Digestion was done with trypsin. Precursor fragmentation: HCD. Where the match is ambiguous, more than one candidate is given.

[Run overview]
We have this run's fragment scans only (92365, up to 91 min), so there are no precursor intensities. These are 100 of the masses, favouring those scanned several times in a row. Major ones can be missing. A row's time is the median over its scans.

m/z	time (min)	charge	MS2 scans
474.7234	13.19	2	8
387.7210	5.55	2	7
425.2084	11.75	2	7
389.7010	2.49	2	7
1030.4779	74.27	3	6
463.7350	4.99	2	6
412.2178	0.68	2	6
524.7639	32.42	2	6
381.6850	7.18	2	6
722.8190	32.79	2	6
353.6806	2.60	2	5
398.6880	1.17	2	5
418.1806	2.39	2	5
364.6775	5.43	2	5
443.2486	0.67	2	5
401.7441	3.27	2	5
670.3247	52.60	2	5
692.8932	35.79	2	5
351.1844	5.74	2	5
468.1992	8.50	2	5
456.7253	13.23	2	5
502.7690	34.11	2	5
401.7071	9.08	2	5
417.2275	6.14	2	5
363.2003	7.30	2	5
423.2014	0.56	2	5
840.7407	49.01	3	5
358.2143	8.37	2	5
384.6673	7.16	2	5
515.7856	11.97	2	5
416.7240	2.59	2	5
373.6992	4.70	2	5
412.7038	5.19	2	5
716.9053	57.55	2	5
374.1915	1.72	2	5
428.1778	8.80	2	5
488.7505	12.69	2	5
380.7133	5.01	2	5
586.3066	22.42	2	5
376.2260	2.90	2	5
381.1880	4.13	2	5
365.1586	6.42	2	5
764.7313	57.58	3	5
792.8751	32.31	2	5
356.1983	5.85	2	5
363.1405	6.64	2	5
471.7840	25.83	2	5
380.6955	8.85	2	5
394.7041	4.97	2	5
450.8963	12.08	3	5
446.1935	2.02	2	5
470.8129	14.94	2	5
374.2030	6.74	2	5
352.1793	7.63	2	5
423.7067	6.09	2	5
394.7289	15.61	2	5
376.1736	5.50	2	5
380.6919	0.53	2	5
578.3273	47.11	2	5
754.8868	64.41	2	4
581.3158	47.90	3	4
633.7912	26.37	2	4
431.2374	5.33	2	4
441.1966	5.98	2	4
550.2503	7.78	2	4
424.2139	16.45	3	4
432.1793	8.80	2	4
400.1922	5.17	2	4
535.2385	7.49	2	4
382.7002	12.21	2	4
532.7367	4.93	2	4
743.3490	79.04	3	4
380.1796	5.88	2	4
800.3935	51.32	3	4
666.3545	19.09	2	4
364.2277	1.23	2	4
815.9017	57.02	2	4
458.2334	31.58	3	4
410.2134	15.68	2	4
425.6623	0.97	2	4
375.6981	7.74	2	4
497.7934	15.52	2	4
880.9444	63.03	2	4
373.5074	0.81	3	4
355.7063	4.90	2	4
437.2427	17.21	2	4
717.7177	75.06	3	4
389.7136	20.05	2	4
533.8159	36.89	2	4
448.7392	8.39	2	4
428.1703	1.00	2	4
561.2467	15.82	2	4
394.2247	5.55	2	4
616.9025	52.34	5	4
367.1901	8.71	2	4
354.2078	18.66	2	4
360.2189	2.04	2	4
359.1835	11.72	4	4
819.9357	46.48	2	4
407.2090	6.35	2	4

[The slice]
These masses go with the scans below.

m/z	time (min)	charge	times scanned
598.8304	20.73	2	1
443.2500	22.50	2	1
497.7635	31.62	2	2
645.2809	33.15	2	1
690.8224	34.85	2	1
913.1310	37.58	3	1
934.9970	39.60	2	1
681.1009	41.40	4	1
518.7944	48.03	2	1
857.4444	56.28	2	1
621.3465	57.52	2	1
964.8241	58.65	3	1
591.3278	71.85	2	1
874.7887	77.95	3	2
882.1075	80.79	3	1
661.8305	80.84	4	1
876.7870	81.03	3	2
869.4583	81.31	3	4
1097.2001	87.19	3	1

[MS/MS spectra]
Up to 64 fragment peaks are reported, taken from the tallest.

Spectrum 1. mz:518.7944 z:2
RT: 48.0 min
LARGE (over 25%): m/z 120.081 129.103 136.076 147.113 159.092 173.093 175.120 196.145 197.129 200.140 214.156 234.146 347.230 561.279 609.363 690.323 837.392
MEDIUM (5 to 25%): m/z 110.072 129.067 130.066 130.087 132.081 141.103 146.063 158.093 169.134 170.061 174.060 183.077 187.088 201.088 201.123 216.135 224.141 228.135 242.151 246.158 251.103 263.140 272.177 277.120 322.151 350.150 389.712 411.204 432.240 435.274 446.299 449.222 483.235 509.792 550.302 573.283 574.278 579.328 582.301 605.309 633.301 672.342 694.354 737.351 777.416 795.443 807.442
Putative IDs: {"QLWYVLSK": "99%"}
Annotation: 147.113 = y1, 234.146 = y2, 347.230 = y3, 446.299 = y4, 609.363 = y5, 795.443 = y6, 242.151 = b2, 129.103 = y1-18, 130.087 = y1-17, 216.135 = y2-18, 389.712 = y6-17^2+, 224.141 = b2-18, 411.204 = b3-17, 573.283 = b4-18, 214.156 = a2, 509.792 = precursor-18^2+, 449.222 = int. WYV, 136.076 = immonium Y, 159.092 = immonium W

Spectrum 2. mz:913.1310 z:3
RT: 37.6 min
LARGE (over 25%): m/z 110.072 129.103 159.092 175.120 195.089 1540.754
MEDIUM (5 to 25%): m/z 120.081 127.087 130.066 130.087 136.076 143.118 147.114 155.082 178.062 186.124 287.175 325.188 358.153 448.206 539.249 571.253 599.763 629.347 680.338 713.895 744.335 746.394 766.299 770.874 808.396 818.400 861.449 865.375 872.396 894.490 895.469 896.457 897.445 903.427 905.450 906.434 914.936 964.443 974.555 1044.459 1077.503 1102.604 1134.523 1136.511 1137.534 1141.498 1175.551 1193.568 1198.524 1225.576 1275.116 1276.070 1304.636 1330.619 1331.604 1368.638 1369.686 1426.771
Putative IDs: {"LKDPNVHGIGAPGIGIGPGDQGTM[+15.9949]TYR": "90%"}
Annotation: 175.120 = y1, 744.335 = y6, 872.396 = y7, 1044.459 = y9, 1141.498 = y10, 571.253 = y10^2+, 1198.524 = y11, 599.763 = y11^2+, 1368.638 = y13, 818.400 = y16^2+, 861.449 = b8, 974.555 = b9, 1102.604 = b11, 1426.771 = b15, 713.895 = b15^2+, 680.338 = y6-64, 808.396 = y7-64, 1077.503 = y10-64, 1134.523 = y11-64, 1304.636 = y13-64, 325.188 = b6-18^2+, 110.072 = immonium H, 136.076 = immonium Y

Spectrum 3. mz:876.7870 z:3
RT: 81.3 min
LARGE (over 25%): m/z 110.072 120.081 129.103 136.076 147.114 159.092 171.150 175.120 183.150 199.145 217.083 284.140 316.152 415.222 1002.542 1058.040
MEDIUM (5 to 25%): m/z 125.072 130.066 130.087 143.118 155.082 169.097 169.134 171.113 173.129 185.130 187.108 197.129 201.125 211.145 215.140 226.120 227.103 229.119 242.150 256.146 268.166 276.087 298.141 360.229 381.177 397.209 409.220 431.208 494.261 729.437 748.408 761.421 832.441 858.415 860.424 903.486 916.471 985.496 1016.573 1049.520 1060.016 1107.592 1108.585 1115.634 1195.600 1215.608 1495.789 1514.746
Putative IDs: {"VVSEVPWFGIEQEYTLLQQNVK plus a sodium ion in place of a proton (+21.982 Da), site not determined": "40%", "anything else": "60%"}
Annotation: 147.114 = y1, 360.229 = y3, 729.437 = y6, 1514.746 = y12, 916.471 = y15^2+, 1058.040 = y17^2+, 1215.608 = y20^2+, 199.145 = b2, 415.222 = b4, 129.103 = y1-18, 130.087 = y1-17, 1049.520 = y17-17^2+, 268.166 = b3-18, 397.209 = b4-18, 171.150 = a2, 143.118 = int. GI-28, 169.097 = int. VS-18, 169.134 = int. VP-28, 171.113 = int. GI, 187.108 = int. VS, 197.129 = int. VP, 201.125 = int. EV-28, 215.140 = int. TL, 217.083 = int. SE, 229.119 = int. EV, 242.150 = int. LQ, 256.146 = int. PW-28, 284.140 = int. PW, 298.141 = int. VSE-18, 316.152 = int. VSE, 431.208 = int. PWF, 120.081 = immonium F, 136.076 = immonium Y, 159.092 = immonium W

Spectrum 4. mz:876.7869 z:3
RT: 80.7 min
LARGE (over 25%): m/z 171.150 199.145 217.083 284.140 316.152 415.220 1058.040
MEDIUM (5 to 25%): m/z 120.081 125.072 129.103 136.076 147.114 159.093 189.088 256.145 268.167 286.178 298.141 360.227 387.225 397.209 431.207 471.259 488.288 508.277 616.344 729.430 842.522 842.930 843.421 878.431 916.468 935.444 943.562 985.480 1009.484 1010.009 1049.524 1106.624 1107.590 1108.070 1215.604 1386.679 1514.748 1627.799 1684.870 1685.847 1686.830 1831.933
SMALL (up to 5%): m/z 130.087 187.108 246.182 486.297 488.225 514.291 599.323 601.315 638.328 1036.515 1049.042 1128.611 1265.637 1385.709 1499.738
Putative IDs: {"VVSEVPWFGIEQEYTLLQQNVK, carrying a sodium ion in place of a proton (+21.982 Da) at an undetermined site": "90%"}
Annotation: 147.114 = y1, 246.182 = y2, 360.227 = y3, 488.288 = y4, 616.344 = y5, 729.430 = y6, 842.522 = y7, 943.562 = y8, 1106.624 = y9, 1385.709 = y11, 1514.748 = y12, 1684.870 = y14, 842.930 = y14^2+, 1831.933 = y15, 916.468 = y15^2+, 1058.040 = y17^2+, 1215.604 = y20^2+, 199.145 = b2, 286.178 = b3, 415.220 = b4, 514.291 = b5, 129.103 = y1-18, 130.087 = y1-17, 471.259 = y4-17, 599.323 = y5-17, 1049.042 = y17-18^2+, 1049.524 = y17-17^2+, 268.167 = b3-18, 397.209 = b4-18, 171.150 = a2, 387.225 = a4, 486.297 = a5, 187.108 = int. VS, 189.088 = int. SE-28, 217.083 = int. SE, 256.145 = int. PW-28, 284.140 = int. PW, 298.141 = int. VSE-18, 316.152 = int. VSE, 431.207 = int. PWF, 601.315 = int. PWFGI, 120.081 = immonium F, 136.076 = immonium Y, 159.093 = immonium W

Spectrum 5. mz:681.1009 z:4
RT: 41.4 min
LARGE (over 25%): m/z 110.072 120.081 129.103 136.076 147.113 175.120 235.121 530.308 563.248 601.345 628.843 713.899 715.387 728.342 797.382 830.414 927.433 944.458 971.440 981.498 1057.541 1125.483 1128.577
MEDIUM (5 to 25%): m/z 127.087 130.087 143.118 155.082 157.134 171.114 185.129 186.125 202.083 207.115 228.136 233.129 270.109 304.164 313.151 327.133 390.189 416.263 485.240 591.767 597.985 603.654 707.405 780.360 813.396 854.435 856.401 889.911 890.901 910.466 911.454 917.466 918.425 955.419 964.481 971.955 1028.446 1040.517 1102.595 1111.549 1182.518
Compared with scan 2, the neutral mass is about 16.00 Da lighter. The peaks in common include that scan's b11, b15^2+ and y1. Moved by the same mass, divided by the ion's charge: that scan's y6 to 728.342, y7 to 856.401, y9 to 1028.446, y10 to 1125.483, y10^2+ to 563.248.
Putative IDs: {"LKDPNVHGIGAPGIGIGPGDQGTMTYR": "90%"}
Annotation: 175.120 = y1, 728.342 = y6, 856.401 = y7, 971.440 = y8, 1028.446 = y9, 1125.483 = y10, 563.248 = y10^2+, 1182.518 = y11, 591.767 = y11^2+, 1102.595 = b11, 628.843 = b13^2+, 713.899 = b15^2+, 228.136 = int. GIG, 270.109 = int. PGD, 327.133 = int. DPN, 110.072 = immonium H, 136.076 = immonium Y
Likely also present: IGANEPSQLAINDNANGLAR (3+), giving 171.114 = b2, 416.263 = y4, 485.240 = b5, 530.308 = y5, 601.345 = y6, 715.387 = y7, 797.382 = b8, 830.414 = y8, 910.466 = b9, 944.458 = y9, 981.498 = b10, 1057.541 = y10, 1128.577 = y11

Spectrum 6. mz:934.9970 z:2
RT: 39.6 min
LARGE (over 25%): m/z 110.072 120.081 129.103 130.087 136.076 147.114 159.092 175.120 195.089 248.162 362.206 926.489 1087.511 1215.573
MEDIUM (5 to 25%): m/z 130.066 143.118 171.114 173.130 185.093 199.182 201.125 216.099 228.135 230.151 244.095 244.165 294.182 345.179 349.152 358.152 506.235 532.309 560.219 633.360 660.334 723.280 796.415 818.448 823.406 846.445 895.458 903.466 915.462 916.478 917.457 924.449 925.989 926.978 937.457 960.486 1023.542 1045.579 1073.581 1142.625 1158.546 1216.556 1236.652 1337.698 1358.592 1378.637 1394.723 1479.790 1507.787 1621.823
Putative IDs: {"YRGEQVLGGIYTGINTK": "99%"}
Annotation: 147.114 = y1, 248.162 = y2, 362.206 = y3, 532.309 = y5, 633.360 = y6, 796.415 = y7, 1023.542 = y10, 506.235 = b4, 846.445 = b7, 903.466 = b8, 960.486 = b9, 1073.581 = b10, 1236.652 = b11, 1337.698 = b12, 1394.723 = b13, 1507.787 = b14, 1621.823 = b15, 129.103 = y1-18, 130.087 = y1-17, 230.151 = y2-18, 345.179 = y3-17, 660.334 = b12-18^2+, 818.448 = a7, 1045.579 = a10, 1479.790 = a14, 925.989 = precursor-18^2+, 926.489 = precursor-17^2+, 228.135 = int. LGG, 136.076 = immonium Y

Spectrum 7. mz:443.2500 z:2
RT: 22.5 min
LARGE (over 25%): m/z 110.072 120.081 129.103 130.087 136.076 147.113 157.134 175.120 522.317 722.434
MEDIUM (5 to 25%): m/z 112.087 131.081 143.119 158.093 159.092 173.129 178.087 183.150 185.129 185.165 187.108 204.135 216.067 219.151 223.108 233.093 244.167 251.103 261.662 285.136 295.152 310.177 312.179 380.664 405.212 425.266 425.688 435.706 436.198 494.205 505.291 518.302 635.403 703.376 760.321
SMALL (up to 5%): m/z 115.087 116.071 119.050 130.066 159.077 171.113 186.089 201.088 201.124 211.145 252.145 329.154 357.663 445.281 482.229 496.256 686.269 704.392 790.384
Putative IDs: {"YSLPIHR": "99%"}
Annotation: 175.120 = y1, 312.179 = y2, 425.266 = y3, 522.317 = y4, 261.662 = y4^2+, 635.403 = y5, 722.434 = y6, 251.103 = b2, 158.093 = y1-17, 295.152 = y2-17, 505.291 = y4-17, 233.093 = b2-18, 223.108 = a2, 173.129 = int. SL-28, 183.150 = int. LP-28, 201.124 = int. SL, 211.145 = int. LP, 110.072 = immonium H, 112.087 = immonium R-17, 136.076 = immonium Y

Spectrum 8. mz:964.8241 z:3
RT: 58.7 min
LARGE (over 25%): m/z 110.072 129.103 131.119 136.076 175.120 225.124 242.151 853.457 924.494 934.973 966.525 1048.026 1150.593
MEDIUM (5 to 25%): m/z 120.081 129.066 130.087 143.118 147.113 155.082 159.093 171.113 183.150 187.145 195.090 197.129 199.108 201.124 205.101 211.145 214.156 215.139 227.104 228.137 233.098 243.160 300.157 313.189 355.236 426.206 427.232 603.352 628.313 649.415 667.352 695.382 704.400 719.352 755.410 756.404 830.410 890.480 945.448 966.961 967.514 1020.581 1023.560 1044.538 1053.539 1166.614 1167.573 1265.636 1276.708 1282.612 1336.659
Putative IDs: {"LQIADGSIPEPLGGAHADPYWTSQQIK": "90%"}
Annotation: 147.113 = y1, 603.352 = y5, 704.400 = y6, 890.480 = y7, 1053.539 = y8, 1150.593 = y9, 1265.636 = y10, 1336.659 = y11, 934.973 = y17^2+, 1048.026 = y19^2+, 242.151 = b2, 355.236 = b3, 129.103 = y1-18, 130.087 = y1-17, 1167.573 = y22-18^2+, 225.124 = b2-17, 667.352 = b7-18, 214.156 = a2, 129.066 = int. GA, 143.118 = int. LG-28, 171.113 = int. LG, 183.150 = int. IP-28, 199.108 = int. PE-28, 201.124 = int. SI, 211.145 = int. IP, 227.104 = int. PE, 228.137 = int. LGG, 300.157 = int. IAD, 313.189 = int. QIA, 110.072 = immonium H, 136.076 = immonium Y, 159.093 = immonium W

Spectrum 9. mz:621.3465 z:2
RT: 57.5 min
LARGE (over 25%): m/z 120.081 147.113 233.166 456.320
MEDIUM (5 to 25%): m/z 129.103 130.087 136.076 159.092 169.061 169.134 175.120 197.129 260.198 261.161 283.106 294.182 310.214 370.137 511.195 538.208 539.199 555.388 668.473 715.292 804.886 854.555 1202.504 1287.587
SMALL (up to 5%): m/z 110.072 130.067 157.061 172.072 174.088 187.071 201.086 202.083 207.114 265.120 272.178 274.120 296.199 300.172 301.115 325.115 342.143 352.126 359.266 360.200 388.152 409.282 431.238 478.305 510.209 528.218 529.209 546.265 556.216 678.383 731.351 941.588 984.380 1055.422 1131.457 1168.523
Putative IDs: {"EGNSWIVPVLK": "99%"}
Annotation: 147.113 = y1, 260.198 = y2, 359.266 = y3, 456.320 = y4, 555.388 = y5, 668.473 = y6, 854.555 = y7, 941.588 = y8, 187.071 = b2, 301.115 = b3, 388.152 = b4, 129.103 = y1-18, 130.087 = y1-17, 169.061 = b2-18, 283.106 = b3-18, 370.137 = b4-18, 556.216 = b5-18, 296.199 = int. VPV, 310.214 = int. IVP, 409.282 = int. IVPV, 159.092 = immonium W

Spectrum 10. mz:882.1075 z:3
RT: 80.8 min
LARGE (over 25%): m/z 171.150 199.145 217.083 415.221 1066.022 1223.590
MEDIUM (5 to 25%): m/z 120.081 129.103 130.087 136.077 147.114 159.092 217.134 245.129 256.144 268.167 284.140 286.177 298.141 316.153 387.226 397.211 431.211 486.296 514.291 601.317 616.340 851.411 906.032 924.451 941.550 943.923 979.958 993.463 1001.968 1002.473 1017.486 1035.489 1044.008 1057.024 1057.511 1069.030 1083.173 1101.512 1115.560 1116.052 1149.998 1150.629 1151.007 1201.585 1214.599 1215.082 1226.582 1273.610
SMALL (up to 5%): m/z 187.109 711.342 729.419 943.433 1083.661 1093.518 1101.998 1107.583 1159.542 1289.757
Putative IDs: {"VVSEVPWFGIEQEYTLLQQNVK plus a potassium ion in place of a proton (+37.956 Da), site not determined": "40%", "anything else": "60%"}
Annotation: 147.114 = y1, 616.340 = y5, 729.419 = y6, 1273.610 = y10, 924.451 = y15^2+, 1017.486 = y16^2+, 1066.022 = y17^2+, 1115.560 = y18^2+, 1223.590 = y20^2+, 199.145 = b2, 286.177 = b3, 415.221 = b4, 514.291 = b5, 129.103 = y1-18, 130.087 = y1-17, 1057.024 = y17-18^2+, 1057.511 = y17-17^2+, 1214.599 = y20-18^2+, 1215.082 = y20-17^2+, 268.167 = b3-18, 397.211 = b4-18, 171.150 = a2, 387.226 = a4, 486.296 = a5, 187.109 = int. VS, 217.083 = int. SE, 256.144 = int. PW-28, 284.140 = int. PW, 298.141 = int. VSE-18, 316.153 = int. VSE, 431.211 = int. PWF, 601.317 = int. PWFGI, 120.081 = immonium F, 136.077 = immonium Y, 159.092 = immonium W, 1116.052 = y18^2+ M+1

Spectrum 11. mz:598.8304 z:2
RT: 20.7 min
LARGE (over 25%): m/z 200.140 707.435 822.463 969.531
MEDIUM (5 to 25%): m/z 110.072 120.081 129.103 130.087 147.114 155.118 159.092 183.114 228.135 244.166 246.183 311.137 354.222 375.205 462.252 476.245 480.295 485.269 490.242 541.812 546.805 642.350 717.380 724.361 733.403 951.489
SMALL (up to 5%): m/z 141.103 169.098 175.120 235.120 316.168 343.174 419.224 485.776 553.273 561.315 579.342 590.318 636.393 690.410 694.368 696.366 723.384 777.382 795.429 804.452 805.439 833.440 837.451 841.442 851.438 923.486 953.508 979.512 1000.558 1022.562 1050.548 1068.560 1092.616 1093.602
Putative IDs: {"NLFDARPHVK": "99%"}
Annotation: 147.114 = y1, 246.183 = y2, 480.295 = y4, 636.393 = y5, 707.435 = y6, 354.222 = y6^2+, 822.463 = y7, 969.531 = y8, 485.269 = y8^2+, 541.812 = y9^2+, 228.135 = b2, 375.205 = b3, 951.489 = b8, 476.245 = b8^2+, 1050.548 = b9, 129.103 = y1-18, 130.087 = y1-17, 690.410 = y6-17, 804.452 = y7-18, 805.439 = y7-17, 200.140 = a2, 923.486 = a8, 1022.562 = a9, 590.318 = precursor-17^2+, 235.120 = int. PH, 343.174 = int. DAR, 490.242 = int. FDAR, 110.072 = immonium H, 120.081 = immonium F

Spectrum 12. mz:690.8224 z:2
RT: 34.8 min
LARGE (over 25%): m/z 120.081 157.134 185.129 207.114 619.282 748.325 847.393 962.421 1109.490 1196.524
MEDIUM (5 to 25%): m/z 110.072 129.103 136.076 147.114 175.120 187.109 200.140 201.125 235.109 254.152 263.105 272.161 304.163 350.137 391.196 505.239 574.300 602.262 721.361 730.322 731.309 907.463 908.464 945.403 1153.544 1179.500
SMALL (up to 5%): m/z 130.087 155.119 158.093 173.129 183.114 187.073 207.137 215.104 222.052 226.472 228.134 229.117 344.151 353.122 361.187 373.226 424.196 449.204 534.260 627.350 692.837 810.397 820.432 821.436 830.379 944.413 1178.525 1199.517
Putative IDs: {"ALSFDVENNSER": "99%"}
Annotation: 175.120 = y1, 304.163 = y2, 391.196 = y3, 505.239 = y4, 619.282 = y5, 748.325 = y6, 847.393 = y7, 424.196 = y7^2+, 962.421 = y8, 1109.490 = y9, 1196.524 = y10, 185.129 = b2, 272.161 = b3, 534.260 = b5, 158.093 = y1-17, 602.262 = y5-17, 944.413 = y8-18, 945.403 = y8-17, 1179.500 = y10-17, 254.152 = b3-18, 157.134 = a2, 173.129 = int. LS-28, 183.114 = int. LS-18, 187.109 = int. DV-28, 201.125 = int. LS, 207.114 = int. SF-28, 215.104 = int. DV, 229.117 = int. VE, 235.109 = int. SF, 263.105 = int. FD, 350.137 = int. SFD, 449.204 = int. SFDV, 120.081 = immonium F

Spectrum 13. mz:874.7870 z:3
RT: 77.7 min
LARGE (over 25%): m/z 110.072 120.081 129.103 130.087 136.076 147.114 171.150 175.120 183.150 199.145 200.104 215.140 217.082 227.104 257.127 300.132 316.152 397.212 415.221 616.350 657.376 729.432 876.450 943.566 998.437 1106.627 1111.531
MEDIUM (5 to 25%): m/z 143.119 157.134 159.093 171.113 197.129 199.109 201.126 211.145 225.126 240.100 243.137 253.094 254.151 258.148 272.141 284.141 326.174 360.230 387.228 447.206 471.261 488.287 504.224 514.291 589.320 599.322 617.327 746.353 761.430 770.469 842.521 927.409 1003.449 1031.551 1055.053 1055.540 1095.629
Relative to scan 4, the neutral mass is about 6.00 Da lighter. Shared peaks include that scan's y1, y3, y4, y5, y6, y7, y8 and y9. Shifted by that mass, divided by the ion's charge: that scan's y17^2+ to 1055.053.
Putative IDs: {"VVSEVPW[+15.9949]FGIEQEYTLLQQNVK": "60%", "VVSEVP[+15.9949]WFGIEQEYTLLQQNVK": "10%", "anything else": "30%"}
Localization is not certain.
Annotation for the leading candidate: 147.114 = y1, 360.230 = y3, 488.287 = y4, 616.350 = y5, 729.432 = y6, 842.521 = y7, 943.566 = y8, 1106.627 = y9, 1055.053 = y17^2+, 199.145 = b2, 415.221 = b4, 514.291 = b5, 129.103 = y1-18, 130.087 = y1-17, 471.261 = y4-17, 599.322 = y5-17, 397.212 = b4-18, 171.150 = a2, 387.228 = a4, 143.119 = int. GI-28, 171.113 = int. GI, 197.129 = int. VP, 215.140 = int. TL, 217.082 = int. SE, 225.126 = int. IE-18, 243.137 = int. IE, 257.127 = int. QQ, 316.152 = int. VSE, 326.174 = int. EVP, 447.206 = int. PW[+15.9949]F, 746.353 = int. PW[+15.9949]FGIE, 120.081 = immonium F, 136.076 = immonium Y, 159.093 = immonium W

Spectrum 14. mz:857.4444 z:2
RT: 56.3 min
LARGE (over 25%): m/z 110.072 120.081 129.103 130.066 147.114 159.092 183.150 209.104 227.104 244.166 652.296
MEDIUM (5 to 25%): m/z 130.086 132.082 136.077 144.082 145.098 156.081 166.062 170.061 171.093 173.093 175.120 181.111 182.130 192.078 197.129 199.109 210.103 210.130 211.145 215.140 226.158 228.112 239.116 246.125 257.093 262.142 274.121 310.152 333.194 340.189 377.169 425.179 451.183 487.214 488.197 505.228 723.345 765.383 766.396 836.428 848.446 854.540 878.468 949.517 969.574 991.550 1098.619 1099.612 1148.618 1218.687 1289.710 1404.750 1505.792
Putative IDs: {"AHTDAGGIILLFQDDK": "70%", "AHTDAGGLILLFQDDK": "30%"}
The sequence fits with Ile and with Leu.
Annotation for the leading candidate: 147.114 = y1, 262.142 = y2, 377.169 = y3, 505.228 = y4, 652.296 = y5, 765.383 = y6, 878.468 = y7, 991.550 = y8, 1218.687 = y11, 1289.710 = y12, 1404.750 = y13, 1505.792 = y14, 209.104 = b2, 310.152 = b3, 425.179 = b4, 723.345 = b8, 836.428 = b9, 949.517 = b10, 129.103 = y1-18, 130.086 = y1-17, 487.214 = y4-18, 488.197 = y4-17, 181.111 = a2, 848.446 = precursor-18^2+, 239.116 = int. HT, 110.072 = immonium H, 120.081 = immonium F

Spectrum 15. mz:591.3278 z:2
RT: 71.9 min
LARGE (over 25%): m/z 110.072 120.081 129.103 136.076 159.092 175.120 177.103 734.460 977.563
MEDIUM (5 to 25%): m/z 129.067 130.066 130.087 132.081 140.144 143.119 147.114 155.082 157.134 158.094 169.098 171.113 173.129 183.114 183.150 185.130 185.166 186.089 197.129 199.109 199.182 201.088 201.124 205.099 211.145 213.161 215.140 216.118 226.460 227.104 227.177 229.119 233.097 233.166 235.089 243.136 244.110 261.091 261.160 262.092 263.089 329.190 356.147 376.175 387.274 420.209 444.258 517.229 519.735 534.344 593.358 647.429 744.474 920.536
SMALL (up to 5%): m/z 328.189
Putative IDs: {"GFGWSIFLVR": "99%"}
Annotation: 175.120 = y1, 387.274 = y3, 534.344 = y4, 647.429 = y5, 734.460 = y6, 920.536 = y7, 977.563 = y8, 205.099 = b2, 158.094 = y1-17, 244.110 = b3-18, 177.103 = a2, 173.129 = int. SI-28, 183.114 = int. SI-18, 185.166 = int. LV-28, 201.124 = int. SI, 213.161 = int. LV, 233.166 = int. IF-28, 261.160 = int. IF, 120.081 = immonium F, 159.092 = immonium W

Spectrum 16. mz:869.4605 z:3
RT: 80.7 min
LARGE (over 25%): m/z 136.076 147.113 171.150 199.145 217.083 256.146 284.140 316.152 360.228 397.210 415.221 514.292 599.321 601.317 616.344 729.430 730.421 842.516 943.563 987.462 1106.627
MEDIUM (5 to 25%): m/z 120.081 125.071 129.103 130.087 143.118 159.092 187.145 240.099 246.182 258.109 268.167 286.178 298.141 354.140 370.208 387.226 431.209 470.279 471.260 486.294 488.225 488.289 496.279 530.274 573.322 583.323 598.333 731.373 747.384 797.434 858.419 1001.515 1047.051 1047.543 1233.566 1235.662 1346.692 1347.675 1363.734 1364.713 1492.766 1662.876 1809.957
Compared with scan 4, the neutral mass is about 21.98 Da lighter. Shared peaks include that scan's y2, y3, y4, y5, y6, y7, y8 and y9. Moved by the same mass, divided by the ion's charge: scan 4's y11 to 1363.734, y12 to 1492.766, y14 to 1662.876, y15 to 1809.957, y17^2+ to 1047.051.
Putative IDs: {"VVSEVPWFGIEQEYTLLQQNVK": "90%"}
Annotation: 147.113 = y1, 246.182 = y2, 360.228 = y3, 488.289 = y4, 616.344 = y5, 729.430 = y6, 842.516 = y7, 943.563 = y8, 1106.627 = y9, 1235.662 = y10, 1363.734 = y11, 1492.766 = y12, 1662.876 = y14, 1809.957 = y15, 1047.051 = y17^2+, 199.145 = b2, 286.178 = b3, 415.221 = b4, 514.292 = b5, 797.434 = b7, 1001.515 = b9, 129.103 = y1-18, 130.087 = y1-17, 471.260 = y4-17, 599.321 = y5-17, 1346.692 = y11-17, 268.167 = b3-18, 397.210 = b4-18, 496.279 = b5-18, 171.150 = a2, 387.226 = a4, 486.294 = a5, 217.083 = int. SE, 240.099 = int. EQ-18, 256.146 = int. PW-28, 258.109 = int. EQ, 284.140 = int. PW, 298.141 = int. VSE-18, 316.152 = int. VSE, 370.208 = int. LQQ, 431.209 = int. PWF, 601.317 = int. PWFGI, 120.081 = immonium F, 136.076 = immonium Y, 159.092 = immonium W

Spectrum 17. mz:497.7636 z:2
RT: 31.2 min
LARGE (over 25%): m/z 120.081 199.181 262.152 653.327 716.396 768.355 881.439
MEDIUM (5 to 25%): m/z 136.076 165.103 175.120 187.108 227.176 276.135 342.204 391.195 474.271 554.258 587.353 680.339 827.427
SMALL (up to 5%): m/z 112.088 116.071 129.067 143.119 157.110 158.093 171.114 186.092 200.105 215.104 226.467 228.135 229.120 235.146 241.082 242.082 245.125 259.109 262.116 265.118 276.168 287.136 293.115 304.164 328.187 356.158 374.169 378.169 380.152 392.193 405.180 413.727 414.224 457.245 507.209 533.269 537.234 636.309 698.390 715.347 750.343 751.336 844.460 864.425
Putative IDs: {"ILDVYESR": "85%", "LLDVYESR": "15%"}
The sequence fits with Ile and with Leu.
Annotation for the leading candidate: 175.120 = y1, 262.152 = y2, 391.195 = y3, 554.258 = y4, 653.327 = y5, 768.355 = y6, 881.439 = y7, 227.176 = b2, 342.204 = b3, 157.110 = y1-18, 158.093 = y1-17, 245.125 = y2-17, 374.169 = y3-17, 537.234 = y4-17, 750.343 = y6-18, 199.181 = a2, 187.108 = int. DV-28, 215.104 = int. DV, 229.120 = int. LD, 265.118 = int. YE-28, 293.115 = int. YE, 328.187 = int. LDV, 378.169 = int. DVY, 507.209 = int. DVYE, 112.088 = immonium R-17, 136.076 = immonium Y

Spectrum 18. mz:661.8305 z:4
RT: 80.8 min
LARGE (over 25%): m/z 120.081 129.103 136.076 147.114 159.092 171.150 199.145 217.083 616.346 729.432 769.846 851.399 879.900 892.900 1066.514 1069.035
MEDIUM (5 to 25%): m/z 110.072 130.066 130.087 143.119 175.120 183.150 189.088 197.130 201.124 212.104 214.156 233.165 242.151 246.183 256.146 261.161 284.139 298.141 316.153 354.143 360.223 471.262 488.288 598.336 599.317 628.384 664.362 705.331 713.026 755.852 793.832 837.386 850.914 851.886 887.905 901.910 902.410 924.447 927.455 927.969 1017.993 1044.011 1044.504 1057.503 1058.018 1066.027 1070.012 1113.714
Putative IDs: {"VVSEVPWFGIEQEYTLLQQNVK plus a calcium ion in place of two protons (+37.947 Da), site not determined": "40%", "anything else": "60%"}
Annotation: 147.114 = y1, 246.183 = y2, 360.223 = y3, 488.288 = y4, 616.346 = y5, 729.432 = y6, 850.914 = y14^2+, 924.447 = y15^2+, 1066.027 = y17^2+, 199.145 = b2, 129.103 = y1-18, 130.087 = y1-17, 471.262 = y4-17, 599.317 = y5-17, 1057.503 = y17-17^2+, 171.150 = a2, 189.088 = int. SE-28, 197.130 = int. VP, 214.156 = int. LQ-28, 217.083 = int. SE, 242.151 = int. LQ, 256.146 = int. PW-28, 284.139 = int. PW, 298.141 = int. VSE-18, 316.153 = int. VSE, 120.081 = immonium F, 136.076 = immonium Y, 159.092 = immonium W

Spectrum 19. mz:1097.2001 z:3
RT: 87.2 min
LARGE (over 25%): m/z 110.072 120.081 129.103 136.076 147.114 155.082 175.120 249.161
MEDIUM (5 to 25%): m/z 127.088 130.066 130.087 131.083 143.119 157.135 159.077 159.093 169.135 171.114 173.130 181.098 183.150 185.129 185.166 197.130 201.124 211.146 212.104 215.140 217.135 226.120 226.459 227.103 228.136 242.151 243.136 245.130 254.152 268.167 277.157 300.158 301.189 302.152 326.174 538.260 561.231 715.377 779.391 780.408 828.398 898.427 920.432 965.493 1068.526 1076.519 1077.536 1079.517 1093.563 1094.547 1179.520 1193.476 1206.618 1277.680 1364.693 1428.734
Putative IDs: {"MKNDPAFSYEETVQTAISALQSVLQEDFK": "90%"}
Annotation: 147.114 = y1, 538.260 = y4, 779.391 = y6, 965.493 = y8, 1093.563 = y9, 1206.618 = y10, 1277.680 = y11, 1364.693 = y12, 129.103 = y1-18, 130.087 = y1-17, 277.157 = y2-17, 1076.519 = y9-17, 120.081 = immonium F, 136.076 = immonium Y

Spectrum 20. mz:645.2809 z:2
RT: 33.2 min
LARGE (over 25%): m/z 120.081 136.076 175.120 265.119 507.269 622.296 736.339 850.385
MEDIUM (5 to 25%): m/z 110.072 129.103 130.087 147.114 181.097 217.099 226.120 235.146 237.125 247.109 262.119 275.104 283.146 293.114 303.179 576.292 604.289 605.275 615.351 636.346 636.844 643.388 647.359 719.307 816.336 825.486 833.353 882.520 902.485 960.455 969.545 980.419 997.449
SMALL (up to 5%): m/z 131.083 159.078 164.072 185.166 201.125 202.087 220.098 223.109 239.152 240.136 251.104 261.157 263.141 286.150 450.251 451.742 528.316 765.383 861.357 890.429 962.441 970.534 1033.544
Putative IDs: {"EYFNNN[+0.9840]GFQR": "99%"}
Annotation: 175.120 = y1, 303.179 = y2, 450.251 = y3, 507.269 = y4, 622.296 = y5, 736.339 = y6, 850.385 = y7, 997.449 = y8, 293.114 = b2, 286.150 = y2-17, 605.275 = y5-17, 719.307 = y6-17, 833.353 = y7-17, 980.419 = y8-17, 275.104 = b2-18, 265.119 = a2, 262.119 = int. FN, 120.081 = immonium F, 136.076 = immonium Y

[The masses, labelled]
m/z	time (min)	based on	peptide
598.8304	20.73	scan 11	NLFDARPHVK
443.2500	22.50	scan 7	YSLPIHR
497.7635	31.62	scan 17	ILDVYESR
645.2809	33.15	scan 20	EYFNNN[+0.9840]GFQR
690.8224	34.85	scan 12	ALSFDVENNSER
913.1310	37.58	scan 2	LKDPNVHGIGAPGIGIGPGDQGTM[+15.9949]TYR
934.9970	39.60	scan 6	YRGEQVLGGIYTGINTK
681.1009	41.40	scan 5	LKDPNVHGIGAPGIGIGPGDQGTMTYR
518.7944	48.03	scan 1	QLWYVLSK
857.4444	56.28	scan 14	AHTDAGGIILLFQDDK (I or L uncertain)
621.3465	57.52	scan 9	EGNSWIVPVLK
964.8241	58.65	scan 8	LQIADGSIPEPLGGAHADPYWTSQQIK
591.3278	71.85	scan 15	GFGWSIFLVR
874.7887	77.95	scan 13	VVSEVPW[+15.9949]FGIEQEYTLLQQNVK (uncertain)
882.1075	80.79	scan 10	VVSEVPWFGIEQEYTLLQQNVK plus a potassium ion in place of a proton (+37.956 Da), site not determined (only a guess)
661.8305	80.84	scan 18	VVSEVPWFGIEQEYTLLQQNVK + a calcium ion in place of two protons (+37.947 Da) (site open) (only a guess)
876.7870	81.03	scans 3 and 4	VVSEVPWFGIEQEYTLLQQNVK, carrying a sodium ion in place of a proton (+21.982 Da) at an undetermined site
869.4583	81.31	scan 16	VVSEVPWFGIEQEYTLLQQNVK
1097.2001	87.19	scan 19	MKNDPAFSYEETVQTAISALQSVLQEDFK